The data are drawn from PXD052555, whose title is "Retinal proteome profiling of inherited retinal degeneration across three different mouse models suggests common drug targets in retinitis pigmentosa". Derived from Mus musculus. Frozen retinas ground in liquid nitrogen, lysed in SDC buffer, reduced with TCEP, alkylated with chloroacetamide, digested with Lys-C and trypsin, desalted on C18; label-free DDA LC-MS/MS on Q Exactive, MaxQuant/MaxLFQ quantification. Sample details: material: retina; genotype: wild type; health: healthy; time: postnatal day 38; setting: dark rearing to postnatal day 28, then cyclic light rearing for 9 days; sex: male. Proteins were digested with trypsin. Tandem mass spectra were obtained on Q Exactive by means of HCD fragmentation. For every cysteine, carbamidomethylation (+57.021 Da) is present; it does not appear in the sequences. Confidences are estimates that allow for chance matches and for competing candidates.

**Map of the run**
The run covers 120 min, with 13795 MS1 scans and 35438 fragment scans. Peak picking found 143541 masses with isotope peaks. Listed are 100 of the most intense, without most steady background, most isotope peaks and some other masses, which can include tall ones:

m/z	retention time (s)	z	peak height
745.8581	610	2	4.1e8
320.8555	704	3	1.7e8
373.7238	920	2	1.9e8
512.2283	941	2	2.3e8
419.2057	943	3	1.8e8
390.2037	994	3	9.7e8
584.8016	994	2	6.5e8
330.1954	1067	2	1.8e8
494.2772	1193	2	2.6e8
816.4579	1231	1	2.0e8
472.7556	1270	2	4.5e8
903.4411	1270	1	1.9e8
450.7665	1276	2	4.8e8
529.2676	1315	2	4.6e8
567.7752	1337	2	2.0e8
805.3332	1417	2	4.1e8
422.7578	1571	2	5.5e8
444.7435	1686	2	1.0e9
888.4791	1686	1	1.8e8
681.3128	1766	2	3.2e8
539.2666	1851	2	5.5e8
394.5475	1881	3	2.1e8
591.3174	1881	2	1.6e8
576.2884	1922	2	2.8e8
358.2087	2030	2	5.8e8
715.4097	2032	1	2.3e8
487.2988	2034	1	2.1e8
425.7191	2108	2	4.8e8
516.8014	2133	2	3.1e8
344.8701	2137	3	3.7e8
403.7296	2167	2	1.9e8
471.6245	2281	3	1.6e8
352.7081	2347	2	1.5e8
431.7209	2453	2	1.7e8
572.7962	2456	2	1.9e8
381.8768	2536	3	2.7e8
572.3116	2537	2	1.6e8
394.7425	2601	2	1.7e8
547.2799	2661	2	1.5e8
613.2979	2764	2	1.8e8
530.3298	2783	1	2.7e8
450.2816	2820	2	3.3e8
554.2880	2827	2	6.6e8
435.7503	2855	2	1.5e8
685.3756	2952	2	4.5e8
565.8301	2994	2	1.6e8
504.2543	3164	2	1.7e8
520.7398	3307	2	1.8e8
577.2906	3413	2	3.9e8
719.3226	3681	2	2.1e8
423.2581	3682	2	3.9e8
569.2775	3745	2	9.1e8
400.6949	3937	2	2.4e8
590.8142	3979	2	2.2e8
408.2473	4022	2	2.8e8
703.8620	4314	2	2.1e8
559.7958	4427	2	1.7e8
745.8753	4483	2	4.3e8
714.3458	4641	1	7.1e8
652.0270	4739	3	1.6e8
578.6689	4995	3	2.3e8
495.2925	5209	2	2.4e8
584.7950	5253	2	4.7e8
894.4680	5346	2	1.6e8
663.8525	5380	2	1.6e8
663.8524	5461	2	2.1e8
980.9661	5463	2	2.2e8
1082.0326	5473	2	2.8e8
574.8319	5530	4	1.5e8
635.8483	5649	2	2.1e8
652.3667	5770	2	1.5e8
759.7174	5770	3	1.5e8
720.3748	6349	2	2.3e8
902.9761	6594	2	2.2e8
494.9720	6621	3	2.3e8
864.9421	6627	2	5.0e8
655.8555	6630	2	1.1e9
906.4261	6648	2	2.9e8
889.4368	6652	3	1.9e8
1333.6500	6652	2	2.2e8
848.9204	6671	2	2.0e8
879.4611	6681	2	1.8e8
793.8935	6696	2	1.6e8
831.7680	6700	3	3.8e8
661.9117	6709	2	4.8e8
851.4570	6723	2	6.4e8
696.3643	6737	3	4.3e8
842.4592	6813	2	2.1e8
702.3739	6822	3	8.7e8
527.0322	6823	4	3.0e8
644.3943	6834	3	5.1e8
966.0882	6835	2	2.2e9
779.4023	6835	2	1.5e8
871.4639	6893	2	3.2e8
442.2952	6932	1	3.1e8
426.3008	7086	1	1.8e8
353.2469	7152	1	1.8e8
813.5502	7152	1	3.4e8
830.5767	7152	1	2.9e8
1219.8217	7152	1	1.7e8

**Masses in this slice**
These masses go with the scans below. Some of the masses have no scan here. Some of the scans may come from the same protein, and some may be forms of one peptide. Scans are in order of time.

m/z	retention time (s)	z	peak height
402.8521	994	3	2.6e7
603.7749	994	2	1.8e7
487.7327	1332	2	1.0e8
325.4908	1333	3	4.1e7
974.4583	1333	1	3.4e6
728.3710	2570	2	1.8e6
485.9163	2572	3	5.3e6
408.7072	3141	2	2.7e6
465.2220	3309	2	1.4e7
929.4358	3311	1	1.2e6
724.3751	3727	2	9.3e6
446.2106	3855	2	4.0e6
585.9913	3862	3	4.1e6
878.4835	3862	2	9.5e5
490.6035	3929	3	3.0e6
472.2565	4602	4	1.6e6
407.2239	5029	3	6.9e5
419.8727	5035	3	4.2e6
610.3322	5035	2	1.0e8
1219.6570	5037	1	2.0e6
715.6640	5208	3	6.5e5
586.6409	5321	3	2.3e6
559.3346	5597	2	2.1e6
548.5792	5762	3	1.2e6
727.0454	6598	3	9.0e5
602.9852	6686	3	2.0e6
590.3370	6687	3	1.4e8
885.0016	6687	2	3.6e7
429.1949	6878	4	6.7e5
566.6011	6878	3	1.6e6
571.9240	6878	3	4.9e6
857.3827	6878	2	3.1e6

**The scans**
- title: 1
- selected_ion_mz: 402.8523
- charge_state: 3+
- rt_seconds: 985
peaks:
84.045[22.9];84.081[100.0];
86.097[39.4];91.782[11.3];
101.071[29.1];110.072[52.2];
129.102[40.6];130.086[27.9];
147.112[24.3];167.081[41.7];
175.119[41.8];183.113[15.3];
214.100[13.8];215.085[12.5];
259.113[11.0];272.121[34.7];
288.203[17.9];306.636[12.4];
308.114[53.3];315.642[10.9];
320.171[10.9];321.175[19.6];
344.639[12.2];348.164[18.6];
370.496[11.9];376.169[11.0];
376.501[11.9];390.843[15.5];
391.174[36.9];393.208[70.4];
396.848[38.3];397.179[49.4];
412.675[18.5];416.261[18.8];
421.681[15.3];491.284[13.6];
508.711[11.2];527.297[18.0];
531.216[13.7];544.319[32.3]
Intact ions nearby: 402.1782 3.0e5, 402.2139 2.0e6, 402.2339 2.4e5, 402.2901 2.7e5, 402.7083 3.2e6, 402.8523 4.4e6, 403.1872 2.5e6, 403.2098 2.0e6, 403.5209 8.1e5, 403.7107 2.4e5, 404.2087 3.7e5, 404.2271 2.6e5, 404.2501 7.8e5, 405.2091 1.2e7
Peaks accounted for: 84.08 = K-NH3 immonium; 308.11 = b5 2+; 110.07 = H immonium; 397.18 = precursor-NH3 3+; 129.10 = y1-H2O; 86.10 = L/I immonium; 396.85 = precursor-H2O 3+; 101.07 = a1; 130.09 = y1-NH3; 147.11 = y1; 84.05 = Q-NH3 immonium; 321.18 = y3; 348.16 = b3-NH3; 412.68 = y8-H2O 2+; 421.68 = y8 2+; 491.28 = y5
Likeliest peptide: QVHPDTGISSK plus a calcium ion in place of two protons (+37.947 Da), site not determined (90%)

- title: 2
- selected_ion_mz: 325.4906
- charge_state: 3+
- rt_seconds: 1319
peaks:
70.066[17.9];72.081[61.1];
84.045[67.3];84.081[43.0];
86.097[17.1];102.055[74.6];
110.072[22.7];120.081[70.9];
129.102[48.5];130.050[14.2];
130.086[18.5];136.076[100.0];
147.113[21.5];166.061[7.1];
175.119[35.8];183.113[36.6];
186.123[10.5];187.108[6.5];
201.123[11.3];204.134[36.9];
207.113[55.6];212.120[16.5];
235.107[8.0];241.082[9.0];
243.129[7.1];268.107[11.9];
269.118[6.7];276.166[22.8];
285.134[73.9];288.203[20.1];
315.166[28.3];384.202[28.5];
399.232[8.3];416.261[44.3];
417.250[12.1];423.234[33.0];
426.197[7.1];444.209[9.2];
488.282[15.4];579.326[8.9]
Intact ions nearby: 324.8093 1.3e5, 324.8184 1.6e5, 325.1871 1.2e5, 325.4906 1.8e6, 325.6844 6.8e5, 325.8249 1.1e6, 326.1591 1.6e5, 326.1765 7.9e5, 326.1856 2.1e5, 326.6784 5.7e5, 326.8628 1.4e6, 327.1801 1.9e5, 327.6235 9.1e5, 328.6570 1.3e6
Peaks accounted for: 102.06 = E immonium; 285.13 = b2; 120.08 = F immonium; 84.05 = E-H2O immonium; 72.08 = V immonium; 129.10 = y1-H2O; 84.08 = K-NH3 immonium; 204.13 = y2; 384.20 = b3; 315.17 = y3-H2O; 110.07 = H immonium; 147.11 = y1; 130.09 = y1-NH3; 186.12 = y2-H2O; 444.21 = y4-H2O; 187.11 = y2-NH3
Likeliest peptide: FHVEEEGK (99%)

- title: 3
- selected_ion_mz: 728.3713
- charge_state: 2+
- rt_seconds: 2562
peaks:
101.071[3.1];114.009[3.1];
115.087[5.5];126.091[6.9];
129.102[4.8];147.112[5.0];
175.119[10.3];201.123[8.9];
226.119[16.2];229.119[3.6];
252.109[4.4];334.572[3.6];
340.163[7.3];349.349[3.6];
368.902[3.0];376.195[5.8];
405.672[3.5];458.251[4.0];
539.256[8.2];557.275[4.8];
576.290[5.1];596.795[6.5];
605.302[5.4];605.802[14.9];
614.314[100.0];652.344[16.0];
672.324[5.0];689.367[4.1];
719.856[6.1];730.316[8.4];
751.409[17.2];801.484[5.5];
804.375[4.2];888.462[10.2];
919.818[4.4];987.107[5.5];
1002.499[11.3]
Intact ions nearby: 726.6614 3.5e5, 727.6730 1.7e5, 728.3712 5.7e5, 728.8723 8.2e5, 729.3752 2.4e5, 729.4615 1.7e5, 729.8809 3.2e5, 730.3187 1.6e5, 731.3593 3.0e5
Peaks accounted for: 614.31 = y10 2+; 751.41 = y6; 226.12 = internal PQ; 652.34 = y5; 605.80 = y10-NH3 2+; 1002.50 = y8; 175.12 = y1; 888.46 = y7; 201.12 = a2; 539.26 = y4; 340.16 = internal PQN; 719.86 = precursor-NH3 2+; 376.20 = y3; 605.30 = y10-H2O 2+; 576.29 = internal PQNHV; 557.28 = y9-NH3 2+; 252.11 = internal NH; 689.37 = internal PQNHVL; 229.12 = b2; 101.07 = Q immonium
Likeliest peptide: LDPQNHVLYSNR (99%)

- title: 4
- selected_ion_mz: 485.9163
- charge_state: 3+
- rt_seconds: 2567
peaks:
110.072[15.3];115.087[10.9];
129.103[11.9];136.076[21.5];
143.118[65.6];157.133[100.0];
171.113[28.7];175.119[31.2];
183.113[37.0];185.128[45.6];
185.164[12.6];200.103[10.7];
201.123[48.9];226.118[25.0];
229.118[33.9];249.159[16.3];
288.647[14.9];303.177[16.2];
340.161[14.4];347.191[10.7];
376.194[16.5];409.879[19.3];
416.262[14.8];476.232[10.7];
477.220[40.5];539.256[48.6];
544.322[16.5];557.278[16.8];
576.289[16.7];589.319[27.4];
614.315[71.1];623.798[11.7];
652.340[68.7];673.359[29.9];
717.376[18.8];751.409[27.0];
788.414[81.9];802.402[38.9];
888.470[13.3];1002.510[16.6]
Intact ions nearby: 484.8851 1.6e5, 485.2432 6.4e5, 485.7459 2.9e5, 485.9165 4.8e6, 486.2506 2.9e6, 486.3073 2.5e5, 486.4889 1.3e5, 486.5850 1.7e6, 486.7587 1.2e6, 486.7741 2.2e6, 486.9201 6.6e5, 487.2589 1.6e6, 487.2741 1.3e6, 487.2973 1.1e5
The same neutral mass as scan 3, at another charge and at about the same time. Shared peaks include scan 3's y1, y3, y4, y5, y6, y7, y8 and y10 2+.
Peaks accounted for: 614.32 = y10 2+; 652.34 = y5; 201.12 = a2; 539.26 = y4; 477.22 = internal PQNH; 229.12 = b2; 175.12 = y1; 751.41 = y6; 136.08 = Y immonium; 409.88 = y10 3+; 557.28 = y9-NH3 2+; 576.29 = internal PQNHV; 1002.51 = y8; 376.19 = y3; 110.07 = H immonium; 340.16 = internal PQN; 888.47 = y7
Likeliest peptide: LDPQNHVLYSNR (99%)

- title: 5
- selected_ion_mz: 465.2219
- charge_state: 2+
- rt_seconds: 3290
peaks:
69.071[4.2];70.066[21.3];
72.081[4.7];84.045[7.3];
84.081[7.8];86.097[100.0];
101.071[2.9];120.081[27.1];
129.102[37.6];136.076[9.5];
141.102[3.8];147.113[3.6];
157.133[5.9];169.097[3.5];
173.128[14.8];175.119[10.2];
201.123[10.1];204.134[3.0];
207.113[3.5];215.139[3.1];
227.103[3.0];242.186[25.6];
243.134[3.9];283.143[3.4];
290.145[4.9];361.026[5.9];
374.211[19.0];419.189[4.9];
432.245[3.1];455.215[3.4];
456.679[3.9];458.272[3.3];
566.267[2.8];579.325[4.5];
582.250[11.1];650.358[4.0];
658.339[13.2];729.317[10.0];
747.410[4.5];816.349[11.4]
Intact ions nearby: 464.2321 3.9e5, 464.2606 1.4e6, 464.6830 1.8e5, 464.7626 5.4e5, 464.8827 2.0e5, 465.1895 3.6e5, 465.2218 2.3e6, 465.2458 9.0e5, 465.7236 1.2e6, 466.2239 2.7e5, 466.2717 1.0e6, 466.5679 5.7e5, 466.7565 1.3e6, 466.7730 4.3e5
Peaks accounted for: 86.10 = L/I immonium; 120.08 = F immonium; 173.13 = a2; 816.35 = y6; 582.25 = y4; 175.12 = y1; 201.12 = b2; 729.32 = y5; 136.08 = Y immonium; 84.05 = E-H2O immonium; 419.19 = y3; 290.15 = y2
Likeliest peptide: ISFYEDR (99%)

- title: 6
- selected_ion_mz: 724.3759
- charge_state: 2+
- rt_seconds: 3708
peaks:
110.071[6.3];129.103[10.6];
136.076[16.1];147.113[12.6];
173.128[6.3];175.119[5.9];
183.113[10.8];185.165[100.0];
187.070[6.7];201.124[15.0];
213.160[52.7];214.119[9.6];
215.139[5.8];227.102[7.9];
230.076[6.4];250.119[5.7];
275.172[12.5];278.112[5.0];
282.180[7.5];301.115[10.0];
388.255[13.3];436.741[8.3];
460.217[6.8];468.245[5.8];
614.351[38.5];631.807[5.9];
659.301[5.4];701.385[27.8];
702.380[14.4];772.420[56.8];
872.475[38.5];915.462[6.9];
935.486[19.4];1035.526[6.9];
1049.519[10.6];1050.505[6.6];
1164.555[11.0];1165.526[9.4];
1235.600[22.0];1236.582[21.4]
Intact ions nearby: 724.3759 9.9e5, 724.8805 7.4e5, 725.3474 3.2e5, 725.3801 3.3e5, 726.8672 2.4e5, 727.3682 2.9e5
Peaks accounted for: 185.17 = a2; 772.42 = y8; 213.16 = b2; 614.35 = y6; 701.39 = y7; 1235.60 = y12; 935.49 = y9; 136.08 = Y immonium; 201.12 = y2-NH3; 388.26 = y4; 147.11 = y1; 275.17 = y3; 1164.56 = y11; 129.10 = y1-H2O; 1049.52 = y10; 301.12 = internal ADN; 227.10 = internal PE; 187.07 = internal AD; 230.08 = internal DN; 468.25 = y9 2+; 250.12 = internal NY-CO; 659.30 = b6-NH3; 278.11 = internal NY
Likeliest peptide: LVADNYASPELGAK (99%)

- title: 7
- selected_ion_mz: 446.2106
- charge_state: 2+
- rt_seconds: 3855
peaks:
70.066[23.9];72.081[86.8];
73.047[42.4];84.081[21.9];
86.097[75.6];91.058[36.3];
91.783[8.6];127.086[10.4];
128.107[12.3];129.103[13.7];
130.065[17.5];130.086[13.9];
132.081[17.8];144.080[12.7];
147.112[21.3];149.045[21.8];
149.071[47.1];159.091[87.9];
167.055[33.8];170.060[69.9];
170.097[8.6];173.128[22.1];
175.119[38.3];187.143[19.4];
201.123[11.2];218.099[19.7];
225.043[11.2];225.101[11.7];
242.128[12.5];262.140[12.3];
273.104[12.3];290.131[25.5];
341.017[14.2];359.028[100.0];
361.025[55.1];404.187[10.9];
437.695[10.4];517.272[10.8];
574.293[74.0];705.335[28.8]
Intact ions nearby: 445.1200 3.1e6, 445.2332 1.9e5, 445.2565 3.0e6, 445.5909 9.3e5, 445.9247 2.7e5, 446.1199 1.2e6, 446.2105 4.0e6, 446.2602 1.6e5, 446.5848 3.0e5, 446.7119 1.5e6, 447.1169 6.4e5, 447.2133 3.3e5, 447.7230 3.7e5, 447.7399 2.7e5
Peaks accounted for: 159.09 = W immonium; 86.10 = L/I immonium; 574.29 = y5; 175.12 = y1; 705.34 = y6; 290.13 = a2; 404.19 = y3; 517.27 = y4; 437.70 = precursor-NH3 2+
Likeliest peptide: WMGLNDR (99%)

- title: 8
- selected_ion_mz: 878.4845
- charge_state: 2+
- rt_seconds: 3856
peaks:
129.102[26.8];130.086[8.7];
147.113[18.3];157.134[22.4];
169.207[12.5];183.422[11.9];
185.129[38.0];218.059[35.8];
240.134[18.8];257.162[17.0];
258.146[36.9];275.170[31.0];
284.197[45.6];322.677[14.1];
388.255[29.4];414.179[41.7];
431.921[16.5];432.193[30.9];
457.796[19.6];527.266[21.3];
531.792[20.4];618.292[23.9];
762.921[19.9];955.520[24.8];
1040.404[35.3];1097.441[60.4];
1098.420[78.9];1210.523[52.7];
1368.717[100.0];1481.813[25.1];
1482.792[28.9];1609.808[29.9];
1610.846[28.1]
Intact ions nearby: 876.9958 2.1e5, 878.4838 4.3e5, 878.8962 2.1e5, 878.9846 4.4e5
Peaks accounted for: 1368.72 = b14; 284.20 = b3; 185.13 = b2; 258.15 = y2-NH3; 275.17 = y2; 388.26 = y3; 129.10 = y1-H2O; 1481.81 = b15; 955.52 = b9; 157.13 = a2; 147.11 = y1; 257.16 = y2-H2O; 130.09 = y1-NH3
Likeliest peptide: AIVVGERTEGGALDLQK (90%)

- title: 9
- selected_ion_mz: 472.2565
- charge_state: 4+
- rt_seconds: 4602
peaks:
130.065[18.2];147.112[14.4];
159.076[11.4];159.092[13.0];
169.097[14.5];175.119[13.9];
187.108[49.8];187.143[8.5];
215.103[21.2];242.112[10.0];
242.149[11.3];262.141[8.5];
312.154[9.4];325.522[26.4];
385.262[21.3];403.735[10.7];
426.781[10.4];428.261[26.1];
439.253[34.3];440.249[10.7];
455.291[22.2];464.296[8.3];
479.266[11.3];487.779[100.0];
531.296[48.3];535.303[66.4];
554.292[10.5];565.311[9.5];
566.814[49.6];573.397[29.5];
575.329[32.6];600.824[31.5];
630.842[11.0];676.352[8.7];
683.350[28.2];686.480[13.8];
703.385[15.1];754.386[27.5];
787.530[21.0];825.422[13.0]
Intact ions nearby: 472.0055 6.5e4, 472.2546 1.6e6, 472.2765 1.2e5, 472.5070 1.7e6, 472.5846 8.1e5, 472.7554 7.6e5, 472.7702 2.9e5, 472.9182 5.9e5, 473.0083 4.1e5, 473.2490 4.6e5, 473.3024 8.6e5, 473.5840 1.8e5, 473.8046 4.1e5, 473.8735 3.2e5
Peaks accounted for: 487.78 = y8 2+; 187.11 = internal VD-CO; 566.81 = y10 2+; 531.30 = y9 2+; 439.25 = y7 2+; 683.35 = b6; 754.39 = b7; 325.52 = y8 3+; 215.10 = internal VD; 169.10 = internal PA; 175.12 = y1; 159.09 = W immonium; 825.42 = b8; 159.08 = internal AS; 242.15 = internal IQ; 479.27 = y8-NH3 2+; 630.84 = y12 2+; 440.25 = b4; 403.74 = y6 2+; 554.29 = y15 3+; 312.15 = internal PVD; 676.35 = y5-NH3
Likeliest peptide: KPVDWGAASPAIQSFRR (99%)

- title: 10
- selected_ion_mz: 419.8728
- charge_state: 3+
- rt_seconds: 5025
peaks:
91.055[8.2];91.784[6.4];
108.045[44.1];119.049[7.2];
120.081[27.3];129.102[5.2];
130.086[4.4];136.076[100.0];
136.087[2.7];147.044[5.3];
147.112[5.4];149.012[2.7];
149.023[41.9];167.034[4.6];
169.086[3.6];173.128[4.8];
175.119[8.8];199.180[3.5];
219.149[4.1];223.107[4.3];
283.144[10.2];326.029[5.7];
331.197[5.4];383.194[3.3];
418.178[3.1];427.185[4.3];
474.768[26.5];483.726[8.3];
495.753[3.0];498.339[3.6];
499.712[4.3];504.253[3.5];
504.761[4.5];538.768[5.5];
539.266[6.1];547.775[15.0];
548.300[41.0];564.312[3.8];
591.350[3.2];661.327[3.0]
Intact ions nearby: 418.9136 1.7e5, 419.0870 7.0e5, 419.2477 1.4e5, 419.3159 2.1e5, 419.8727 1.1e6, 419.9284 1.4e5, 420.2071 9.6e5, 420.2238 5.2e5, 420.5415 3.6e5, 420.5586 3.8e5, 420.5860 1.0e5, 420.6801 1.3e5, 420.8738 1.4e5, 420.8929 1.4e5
Peaks accounted for: 136.08 = Y immonium; 547.78 = y10 2+; 539.27 = y10-H2O 2+ M+1; 538.77 = y10-H2O 2+; 147.11 = y1; 129.10 = y1-H2O; 130.09 = y1-NH3; 427.19 = y3; 223.11 = a2; 504.25 = y9 2+; 383.19 = y7 2+
Likeliest peptide: YSLEPVAAELK with a calcium ion in place of two protons (+37.947 Da); the site is not settled (50%); else something unlisted (50%)

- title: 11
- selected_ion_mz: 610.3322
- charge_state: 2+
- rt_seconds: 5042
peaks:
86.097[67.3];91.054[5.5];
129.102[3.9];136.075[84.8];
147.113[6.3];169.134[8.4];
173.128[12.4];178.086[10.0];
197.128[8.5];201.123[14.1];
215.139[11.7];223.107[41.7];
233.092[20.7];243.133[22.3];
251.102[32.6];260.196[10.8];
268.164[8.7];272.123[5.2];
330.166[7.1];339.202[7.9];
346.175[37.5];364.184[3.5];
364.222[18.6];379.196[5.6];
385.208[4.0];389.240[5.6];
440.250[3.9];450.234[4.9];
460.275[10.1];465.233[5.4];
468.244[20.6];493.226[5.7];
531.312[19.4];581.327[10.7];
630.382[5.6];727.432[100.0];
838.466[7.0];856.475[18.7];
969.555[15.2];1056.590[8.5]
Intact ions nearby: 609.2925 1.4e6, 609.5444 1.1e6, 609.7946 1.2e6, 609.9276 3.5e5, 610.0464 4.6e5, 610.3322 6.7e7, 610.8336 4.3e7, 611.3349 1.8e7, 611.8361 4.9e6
Peaks accounted for: 727.43 = y7; 136.08 = Y immonium; 86.10 = L/I immonium; 223.11 = a2; 346.18 = b3-H2O; 251.10 = b2; 243.13 = internal LE; 233.09 = b2-H2O; 468.24 = internal PVAAE; 531.31 = y5; 856.48 = y8; 364.22 = y7 2+; 969.56 = y9; 201.12 = internal SL; 173.13 = internal SL-CO; 215.14 = internal LE-CO; 260.20 = y2; 581.33 = internal PVAAEL; 460.28 = y4; 268.16 = internal PVA; 1056.59 = y10; 197.13 = internal PV; 169.13 = internal PV-CO; 339.20 = internal PVAA; 330.17 = internal SLE; 838.47 = y8-H2O; 147.11 = y1; 493.23 = b4; 389.24 = y3; 630.38 = y6; 465.23 = a4; 272.12 = internal AAE; 385.21 = internal AAEL; 129.10 = y1-H2O; 364.18 = b3
Likeliest peptide: YSLEPVAAELK (99%)

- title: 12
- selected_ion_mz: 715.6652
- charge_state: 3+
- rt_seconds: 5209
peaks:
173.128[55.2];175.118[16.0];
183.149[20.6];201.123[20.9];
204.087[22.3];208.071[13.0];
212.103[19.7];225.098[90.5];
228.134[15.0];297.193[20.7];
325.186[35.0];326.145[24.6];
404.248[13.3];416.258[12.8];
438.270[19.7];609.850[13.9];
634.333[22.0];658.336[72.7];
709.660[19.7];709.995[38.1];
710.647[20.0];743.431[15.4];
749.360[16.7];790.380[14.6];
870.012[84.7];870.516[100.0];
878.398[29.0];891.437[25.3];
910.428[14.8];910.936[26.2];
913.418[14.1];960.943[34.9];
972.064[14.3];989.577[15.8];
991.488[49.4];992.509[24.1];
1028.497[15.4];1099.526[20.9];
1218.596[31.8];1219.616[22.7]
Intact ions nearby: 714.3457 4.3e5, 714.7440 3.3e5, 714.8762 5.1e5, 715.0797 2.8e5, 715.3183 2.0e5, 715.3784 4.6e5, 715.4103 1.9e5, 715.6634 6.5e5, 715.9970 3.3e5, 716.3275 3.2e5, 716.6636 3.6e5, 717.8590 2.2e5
Peaks accounted for: 225.10 = b2; 710.00 = precursor-NH3 3+; 960.94 = y18 2+; 910.94 = y17 2+ M+1; 891.44 = y7; 326.15 = b3; 1099.53 = y9; 709.66 = precursor-H2O 3+; 175.12 = y1; 1028.50 = y8; 910.43 = y17 2+; 790.38 = y6; 416.26 = y3
Likeliest peptide: SHTSGSAAEAFAHTMQDLQR (90%)

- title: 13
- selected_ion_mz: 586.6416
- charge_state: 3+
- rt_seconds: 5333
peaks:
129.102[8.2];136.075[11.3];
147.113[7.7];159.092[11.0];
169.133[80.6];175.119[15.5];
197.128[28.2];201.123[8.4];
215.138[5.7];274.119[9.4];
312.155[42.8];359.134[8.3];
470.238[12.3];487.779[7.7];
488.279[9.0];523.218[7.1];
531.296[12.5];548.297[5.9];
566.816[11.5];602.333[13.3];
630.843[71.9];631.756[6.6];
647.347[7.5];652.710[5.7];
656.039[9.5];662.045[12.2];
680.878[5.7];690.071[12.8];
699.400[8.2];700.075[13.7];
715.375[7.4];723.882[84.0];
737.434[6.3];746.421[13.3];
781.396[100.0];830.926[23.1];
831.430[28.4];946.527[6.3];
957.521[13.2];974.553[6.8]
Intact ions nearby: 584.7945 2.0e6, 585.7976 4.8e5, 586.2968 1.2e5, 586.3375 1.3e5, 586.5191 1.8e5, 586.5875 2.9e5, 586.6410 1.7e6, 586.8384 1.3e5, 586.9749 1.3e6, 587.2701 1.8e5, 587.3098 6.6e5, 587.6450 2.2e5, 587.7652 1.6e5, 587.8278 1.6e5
Compared with scan 9, this peptide measures about 128.09 Da lighter. Shared peaks include that scan's y1, y8 2+, y9 2+, y10 2+ and y12 2+. Shifted by that mass: scan 9's b4 to 312.16 (b3 here).
Peaks accounted for: 781.40 = y14 2+; 723.88 = y13 2+; 169.13 = a2; 630.84 = y12 2+; 312.16 = b3; 831.43 = y15 2+ M+1; 197.13 = b2; 830.93 = y15 2+; 175.12 = y1; 602.33 = y11 2+; 957.52 = y8-NH3; 531.30 = y9 2+; 566.82 = y10 2+; 159.09 = W immonium; 488.28 = y8 2+ M+1; 359.13 = internal DWG; 487.78 = y8 2+; 715.38 = y13-NH3 2+; 974.55 = y8; 548.30 = y4-NH3
Likeliest peptide: PVDWGAASPAIQSFRR (99%)

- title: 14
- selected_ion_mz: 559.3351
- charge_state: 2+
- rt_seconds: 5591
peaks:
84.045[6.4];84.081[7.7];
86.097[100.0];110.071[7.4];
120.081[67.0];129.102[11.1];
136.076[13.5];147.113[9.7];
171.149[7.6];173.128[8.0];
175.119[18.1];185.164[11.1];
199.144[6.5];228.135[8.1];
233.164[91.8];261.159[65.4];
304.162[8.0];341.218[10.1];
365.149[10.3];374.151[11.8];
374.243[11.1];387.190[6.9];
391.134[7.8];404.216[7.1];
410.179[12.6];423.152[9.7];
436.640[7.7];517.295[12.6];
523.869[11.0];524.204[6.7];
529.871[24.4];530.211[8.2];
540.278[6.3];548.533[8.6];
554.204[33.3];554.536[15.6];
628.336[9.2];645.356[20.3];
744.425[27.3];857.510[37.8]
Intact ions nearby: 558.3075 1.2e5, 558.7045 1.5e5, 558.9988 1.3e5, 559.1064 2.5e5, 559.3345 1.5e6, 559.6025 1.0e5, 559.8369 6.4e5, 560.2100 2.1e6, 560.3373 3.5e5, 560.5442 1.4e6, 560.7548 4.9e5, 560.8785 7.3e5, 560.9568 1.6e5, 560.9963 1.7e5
Peaks accounted for: 86.10 = L/I immonium; 233.16 = a2; 120.08 = F immonium; 261.16 = b2; 857.51 = y7; 744.43 = y6; 645.36 = y5; 517.30 = y4; 129.10 = y1-H2O; 374.24 = b3; 341.22 = internal LVQ; 147.11 = y1; 228.14 = internal VQ; 84.08 = K-NH3 immonium; 404.22 = y3; 387.19 = y3-NH3; 84.05 = E-H2O immonium
Likeliest peptide: LFLVQLQEK (99%)

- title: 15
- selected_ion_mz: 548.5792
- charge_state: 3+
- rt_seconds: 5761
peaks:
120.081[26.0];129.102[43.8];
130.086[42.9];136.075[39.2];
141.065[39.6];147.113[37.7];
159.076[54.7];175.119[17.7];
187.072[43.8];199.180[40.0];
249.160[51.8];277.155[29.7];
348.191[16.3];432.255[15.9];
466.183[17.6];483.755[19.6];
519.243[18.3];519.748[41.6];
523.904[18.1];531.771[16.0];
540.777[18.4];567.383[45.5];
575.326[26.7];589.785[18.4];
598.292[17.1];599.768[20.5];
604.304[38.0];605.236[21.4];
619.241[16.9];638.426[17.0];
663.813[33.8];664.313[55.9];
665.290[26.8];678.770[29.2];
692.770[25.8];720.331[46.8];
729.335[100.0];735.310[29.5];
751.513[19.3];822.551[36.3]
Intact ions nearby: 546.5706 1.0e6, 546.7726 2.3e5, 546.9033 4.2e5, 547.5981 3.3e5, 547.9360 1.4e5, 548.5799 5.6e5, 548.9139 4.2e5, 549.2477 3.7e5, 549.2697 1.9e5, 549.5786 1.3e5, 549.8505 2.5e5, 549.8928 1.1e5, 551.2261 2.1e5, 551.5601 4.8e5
Peaks accounted for: 729.34 = y12 2+; 159.08 = a2; 720.33 = y12-H2O 2+; 187.07 = b2; 129.10 = y1-H2O; 130.09 = y1-NH3; 147.11 = y1; 663.81 = y11 2+; 120.08 = F immonium; 692.77 = b12 2+; 589.79 = y10-NH3 2+; 598.29 = y10 2+; 619.24 = b11 2+; 348.19 = internal SLF
Likeliest peptide: GEMMDLQHGSLFLK with a calcium ion in place of two protons (+37.947 Da) (unlocalised) (40%); else something unlisted (60%)

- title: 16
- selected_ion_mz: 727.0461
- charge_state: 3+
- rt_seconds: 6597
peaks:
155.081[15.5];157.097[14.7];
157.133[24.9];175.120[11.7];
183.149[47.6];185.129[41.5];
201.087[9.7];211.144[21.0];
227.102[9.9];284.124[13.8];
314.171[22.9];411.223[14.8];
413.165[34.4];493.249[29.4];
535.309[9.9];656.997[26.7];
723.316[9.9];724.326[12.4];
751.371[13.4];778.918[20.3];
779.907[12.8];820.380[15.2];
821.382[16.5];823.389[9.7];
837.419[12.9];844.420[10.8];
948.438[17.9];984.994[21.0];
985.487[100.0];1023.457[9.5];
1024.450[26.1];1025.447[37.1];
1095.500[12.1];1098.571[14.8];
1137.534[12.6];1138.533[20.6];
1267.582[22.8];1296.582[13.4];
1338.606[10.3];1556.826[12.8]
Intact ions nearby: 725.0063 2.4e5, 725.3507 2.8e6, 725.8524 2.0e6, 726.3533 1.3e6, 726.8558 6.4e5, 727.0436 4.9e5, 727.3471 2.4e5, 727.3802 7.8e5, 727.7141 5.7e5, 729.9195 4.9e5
Peaks accounted for: 985.49 = y8; 183.15 = a2; 413.17 = internal PGEE; 493.25 = y8 2+; 657.00 = y17 3+; 211.14 = b2; 984.99 = y17 2+; 778.92 = y13 2+; 1098.57 = y9; 284.12 = internal PGE; 751.37 = y6; 1556.83 = y13; 175.12 = y1
Likeliest peptide: PLPGEEPLFTIPHTQEAFR (90%)

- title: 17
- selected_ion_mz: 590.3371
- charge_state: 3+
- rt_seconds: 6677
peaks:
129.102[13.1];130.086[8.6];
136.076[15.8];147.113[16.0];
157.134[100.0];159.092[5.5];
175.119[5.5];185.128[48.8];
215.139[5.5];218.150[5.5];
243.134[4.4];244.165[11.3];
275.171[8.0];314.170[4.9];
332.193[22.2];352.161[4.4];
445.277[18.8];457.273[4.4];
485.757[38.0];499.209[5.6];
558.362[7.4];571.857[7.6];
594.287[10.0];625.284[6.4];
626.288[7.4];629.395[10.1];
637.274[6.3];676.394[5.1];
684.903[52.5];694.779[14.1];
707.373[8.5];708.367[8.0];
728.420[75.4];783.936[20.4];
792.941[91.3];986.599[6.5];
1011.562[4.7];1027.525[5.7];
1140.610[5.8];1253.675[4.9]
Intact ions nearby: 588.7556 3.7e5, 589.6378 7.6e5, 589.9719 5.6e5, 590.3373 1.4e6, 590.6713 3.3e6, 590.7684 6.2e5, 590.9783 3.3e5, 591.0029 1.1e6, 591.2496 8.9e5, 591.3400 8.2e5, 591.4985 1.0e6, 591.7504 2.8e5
Peaks accounted for: 157.13 = a2; 792.94 = y15 2+; 728.42 = y14 2+; 684.90 = y13 2+; 185.13 = b2; 332.19 = y4; 783.94 = y15-H2O 2+; 445.28 = y5; 147.11 = y1; 129.10 = y1-H2O; 629.40 = y7; 130.09 = y1-NH3; 275.17 = y3; 571.86 = y11 2+; 558.36 = y6; 986.60 = y10; 1140.61 = b10; 1027.53 = b9; 215.14 = internal LE-CO; 218.15 = y2; 676.39 = y13-NH3 2+; 314.17 = b3; 243.13 = internal LE
Likeliest peptide: ALESPERPFLAILGGAK (99%)

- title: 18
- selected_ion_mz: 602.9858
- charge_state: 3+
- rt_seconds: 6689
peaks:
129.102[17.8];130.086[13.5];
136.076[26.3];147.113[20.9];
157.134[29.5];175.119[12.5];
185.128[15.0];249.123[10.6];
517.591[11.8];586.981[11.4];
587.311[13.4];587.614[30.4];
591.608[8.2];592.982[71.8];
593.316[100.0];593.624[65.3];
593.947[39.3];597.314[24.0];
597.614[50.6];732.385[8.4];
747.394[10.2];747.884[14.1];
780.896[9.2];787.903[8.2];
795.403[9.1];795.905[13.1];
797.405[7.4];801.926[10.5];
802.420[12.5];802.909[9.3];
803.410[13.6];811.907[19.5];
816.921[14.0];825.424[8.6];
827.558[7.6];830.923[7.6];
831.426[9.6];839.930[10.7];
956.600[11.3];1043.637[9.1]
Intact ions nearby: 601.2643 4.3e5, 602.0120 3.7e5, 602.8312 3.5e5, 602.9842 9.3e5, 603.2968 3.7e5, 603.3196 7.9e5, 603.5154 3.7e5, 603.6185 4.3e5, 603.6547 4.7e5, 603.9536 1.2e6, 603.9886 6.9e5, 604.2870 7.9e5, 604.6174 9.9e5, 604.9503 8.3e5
Peaks accounted for: 157.13 = a2; 597.31 = precursor-NH3 3+; 147.11 = y1; 811.91 = y15 2+; 129.10 = y1-H2O; 185.13 = b2; 803.41 = y15-H2O 2+ M+1; 130.09 = y1-NH3; 795.91 = b15 2+ M+1; 747.39 = y14 2+; 831.43 = b16 2+ M+1; 802.91 = y15-H2O 2+; 795.40 = b15 2+; 830.92 = b16 2+
Likeliest peptide: ALESPERPFLAILGGAK, carrying a calcium ion in place of two protons (+37.947 Da) at an undetermined site (40%); else something unlisted (60%)

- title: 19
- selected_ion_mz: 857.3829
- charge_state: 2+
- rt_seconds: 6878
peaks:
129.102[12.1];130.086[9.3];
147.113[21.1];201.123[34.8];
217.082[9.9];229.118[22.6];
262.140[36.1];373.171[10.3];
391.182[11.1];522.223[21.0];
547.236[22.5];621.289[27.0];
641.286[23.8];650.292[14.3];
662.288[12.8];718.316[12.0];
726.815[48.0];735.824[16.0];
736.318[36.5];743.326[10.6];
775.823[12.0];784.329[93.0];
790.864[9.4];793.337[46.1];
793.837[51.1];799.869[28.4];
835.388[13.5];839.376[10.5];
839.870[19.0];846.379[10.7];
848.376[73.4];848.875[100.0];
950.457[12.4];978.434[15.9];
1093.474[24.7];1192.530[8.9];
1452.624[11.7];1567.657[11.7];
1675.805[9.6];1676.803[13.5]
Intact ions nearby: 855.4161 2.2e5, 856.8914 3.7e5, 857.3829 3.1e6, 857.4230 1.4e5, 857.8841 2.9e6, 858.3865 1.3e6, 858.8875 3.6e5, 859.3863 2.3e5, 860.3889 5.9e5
Peaks accounted for: 848.88 = precursor-NH3 2+; 848.38 = precursor-H2O 2+; 736.32 = y6; 262.14 = y2; 201.12 = a2; 799.87 = y14 2+; 621.29 = y5; 1093.47 = b10; 641.29 = y11-H2O 2+; 229.12 = b2; 147.11 = y1; 522.22 = y4; 978.43 = b9; 650.29 = y11 2+; 835.39 = y7; 129.10 = y1-H2O; 1452.62 = b13; 1567.66 = b14; 391.18 = y3; 743.33 = y13 2+; 373.17 = y3-H2O; 790.86 = y14-H2O 2+; 130.09 = y1-NH3; 1192.53 = b11
Likeliest peptide: DLADELALVDVMEDK + a calcium ion in place of two protons (+37.947 Da) (site open) (90%)

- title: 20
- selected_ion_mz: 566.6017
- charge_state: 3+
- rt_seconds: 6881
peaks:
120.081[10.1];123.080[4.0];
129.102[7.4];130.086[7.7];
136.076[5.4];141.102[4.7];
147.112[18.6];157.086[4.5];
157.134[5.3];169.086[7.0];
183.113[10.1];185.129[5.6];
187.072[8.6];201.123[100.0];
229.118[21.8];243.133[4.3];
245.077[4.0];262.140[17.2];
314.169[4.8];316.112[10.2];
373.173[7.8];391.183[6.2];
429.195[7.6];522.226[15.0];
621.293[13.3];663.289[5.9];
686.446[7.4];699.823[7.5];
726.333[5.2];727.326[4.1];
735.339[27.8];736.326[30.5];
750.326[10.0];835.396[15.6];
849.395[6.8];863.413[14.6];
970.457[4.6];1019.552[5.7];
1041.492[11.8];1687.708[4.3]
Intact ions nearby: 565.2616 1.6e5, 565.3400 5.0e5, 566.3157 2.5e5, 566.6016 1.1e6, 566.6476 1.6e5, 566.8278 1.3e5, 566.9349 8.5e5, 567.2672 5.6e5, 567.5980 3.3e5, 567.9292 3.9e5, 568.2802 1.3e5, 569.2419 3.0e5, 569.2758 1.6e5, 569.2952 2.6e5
Relative to scan 19, this peptide measures about 15.97 Da lighter. Recurring here: that scan's b2, y1, y2, y3, y4, y5, y6 and y7. Moved by the same mass, divided by the ion's charge: that scan's y13 2+ to 735.34.
Peaks accounted for: 201.12 = a2; 736.33 = y6; 735.34 = y13 2+; 229.12 = b2; 147.11 = y1; 262.14 = y2; 835.40 = y7; 522.23 = y4; 863.41 = b8; 621.29 = y5; 750.33 = b7; 373.17 = y3-H2O; 130.09 = y1-NH3; 699.82 = y12 2+; 129.10 = y1-H2O; 849.40 = precursor 2+; 391.18 = y3; 185.13 = internal LA; 157.13 = internal LA-CO; 726.33 = y13-H2O 2+; 314.17 = internal ELA; 243.13 = internal EL; 245.08 = internal ED
Likeliest peptide: DLADELALVDVMEDK + a sodium ion in place of a proton (+21.982 Da) (site open) (90%)

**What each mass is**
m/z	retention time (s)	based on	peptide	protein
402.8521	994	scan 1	QVHPDTGISSK with a calcium ion in place of two protons (+37.947 Da); the site is not settled	H2bc7 (or a close relative)
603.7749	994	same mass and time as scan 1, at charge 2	QVHPDTGISSK, carrying a calcium ion in place of two protons (+37.947 Da) at an undetermined site	H2bc7 (or a close relative)
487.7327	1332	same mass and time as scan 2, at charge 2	FHVEEEGK	Pgk1 (or a close relative)
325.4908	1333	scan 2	FHVEEEGK	Pgk1 (or a close relative)
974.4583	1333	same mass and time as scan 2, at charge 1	FHVEEEGK	Pgk1 (or a close relative)
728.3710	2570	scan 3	LDPQNHVLYSNR	Stip1
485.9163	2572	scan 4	LDPQNHVLYSNR	Stip1
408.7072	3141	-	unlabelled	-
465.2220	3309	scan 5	ISFYEDR	Crygs
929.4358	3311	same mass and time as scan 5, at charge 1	ISFYEDR	Crygs
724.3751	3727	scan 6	LVADNYASPELGAK	Rbp3
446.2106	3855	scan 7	WMGLNDR	Crygs
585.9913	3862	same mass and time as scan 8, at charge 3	AIVVGERTEGGALDLQK	Rbp3
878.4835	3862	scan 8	AIVVGERTEGGALDLQK	Rbp3
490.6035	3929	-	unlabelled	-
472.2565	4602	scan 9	KPVDWGAASPAIQSFRR	Crygs
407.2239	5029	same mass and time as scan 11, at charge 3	YSLEPVAAELK	Pgk1
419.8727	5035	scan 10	YSLEPVAAELK plus a calcium ion in place of two protons (+37.947 Da), site not determined (uncertain)	Pgk1, if the peptide is right
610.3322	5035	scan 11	YSLEPVAAELK	Pgk1
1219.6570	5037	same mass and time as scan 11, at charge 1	YSLEPVAAELK	Pgk1
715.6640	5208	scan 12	SHTSGSAAEAFAHTMQDLQR	Rbp3
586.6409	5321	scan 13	PVDWGAASPAIQSFRR	Crygs
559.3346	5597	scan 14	LFLVQLQEK	Nudt21
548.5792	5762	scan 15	GEMMDLQHGSLFLK, carrying a calcium ion in place of two protons (+37.947 Da) at an undetermined site (only a guess)	Ldha, if the peptide is right
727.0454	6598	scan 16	PLPGEEPLFTIPHTQEAFR	Baz1b
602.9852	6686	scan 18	ALESPERPFLAILGGAK, carrying a calcium ion in place of two protons (+37.947 Da) at an undetermined site (only a guess)	Pgk1, if the peptide is right
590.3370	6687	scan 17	ALESPERPFLAILGGAK	Pgk1
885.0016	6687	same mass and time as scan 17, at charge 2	ALESPERPFLAILGGAK	Pgk1
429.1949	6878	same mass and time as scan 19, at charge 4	DLADELALVDVMEDK and a calcium ion in place of two protons (+37.947 Da), position not fixed by the fragments	Ldha
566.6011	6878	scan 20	DLADELALVDVMEDK + a sodium ion in place of a proton (+21.982 Da) (site open)	Ldha
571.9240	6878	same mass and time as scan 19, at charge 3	DLADELALVDVMEDK plus a calcium ion in place of two protons (+37.947 Da), site not determined	Ldha
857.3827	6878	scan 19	DLADELALVDVMEDK, carrying a calcium ion in place of two protons (+37.947 Da) at an undetermined site	Ldha

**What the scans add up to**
- Scans 2, 11 and 17: 3 peptides of Phosphoglycerate kinase 1 (Pgk1, P09411). These scans cover residues 76-86, 124-131 and 200-216 of its 417 residues. 1 of the peptides could also come from a close relative. Scans 10 and 18 may belong here too.
- Scans 5, 7, 9 and 13: 4 peptides of Gamma-crystallin S (Crygs, O35486). These scans cover residues 8-14, 73-79 and 159-175 of its 178 residues.
- Scans 6, 8 and 12: 3 peptides of Retinol-binding protein 3 (Rbp3, P49194). These scans cover residues 252-268, 843-862 and 945-958 of its 1234 residues.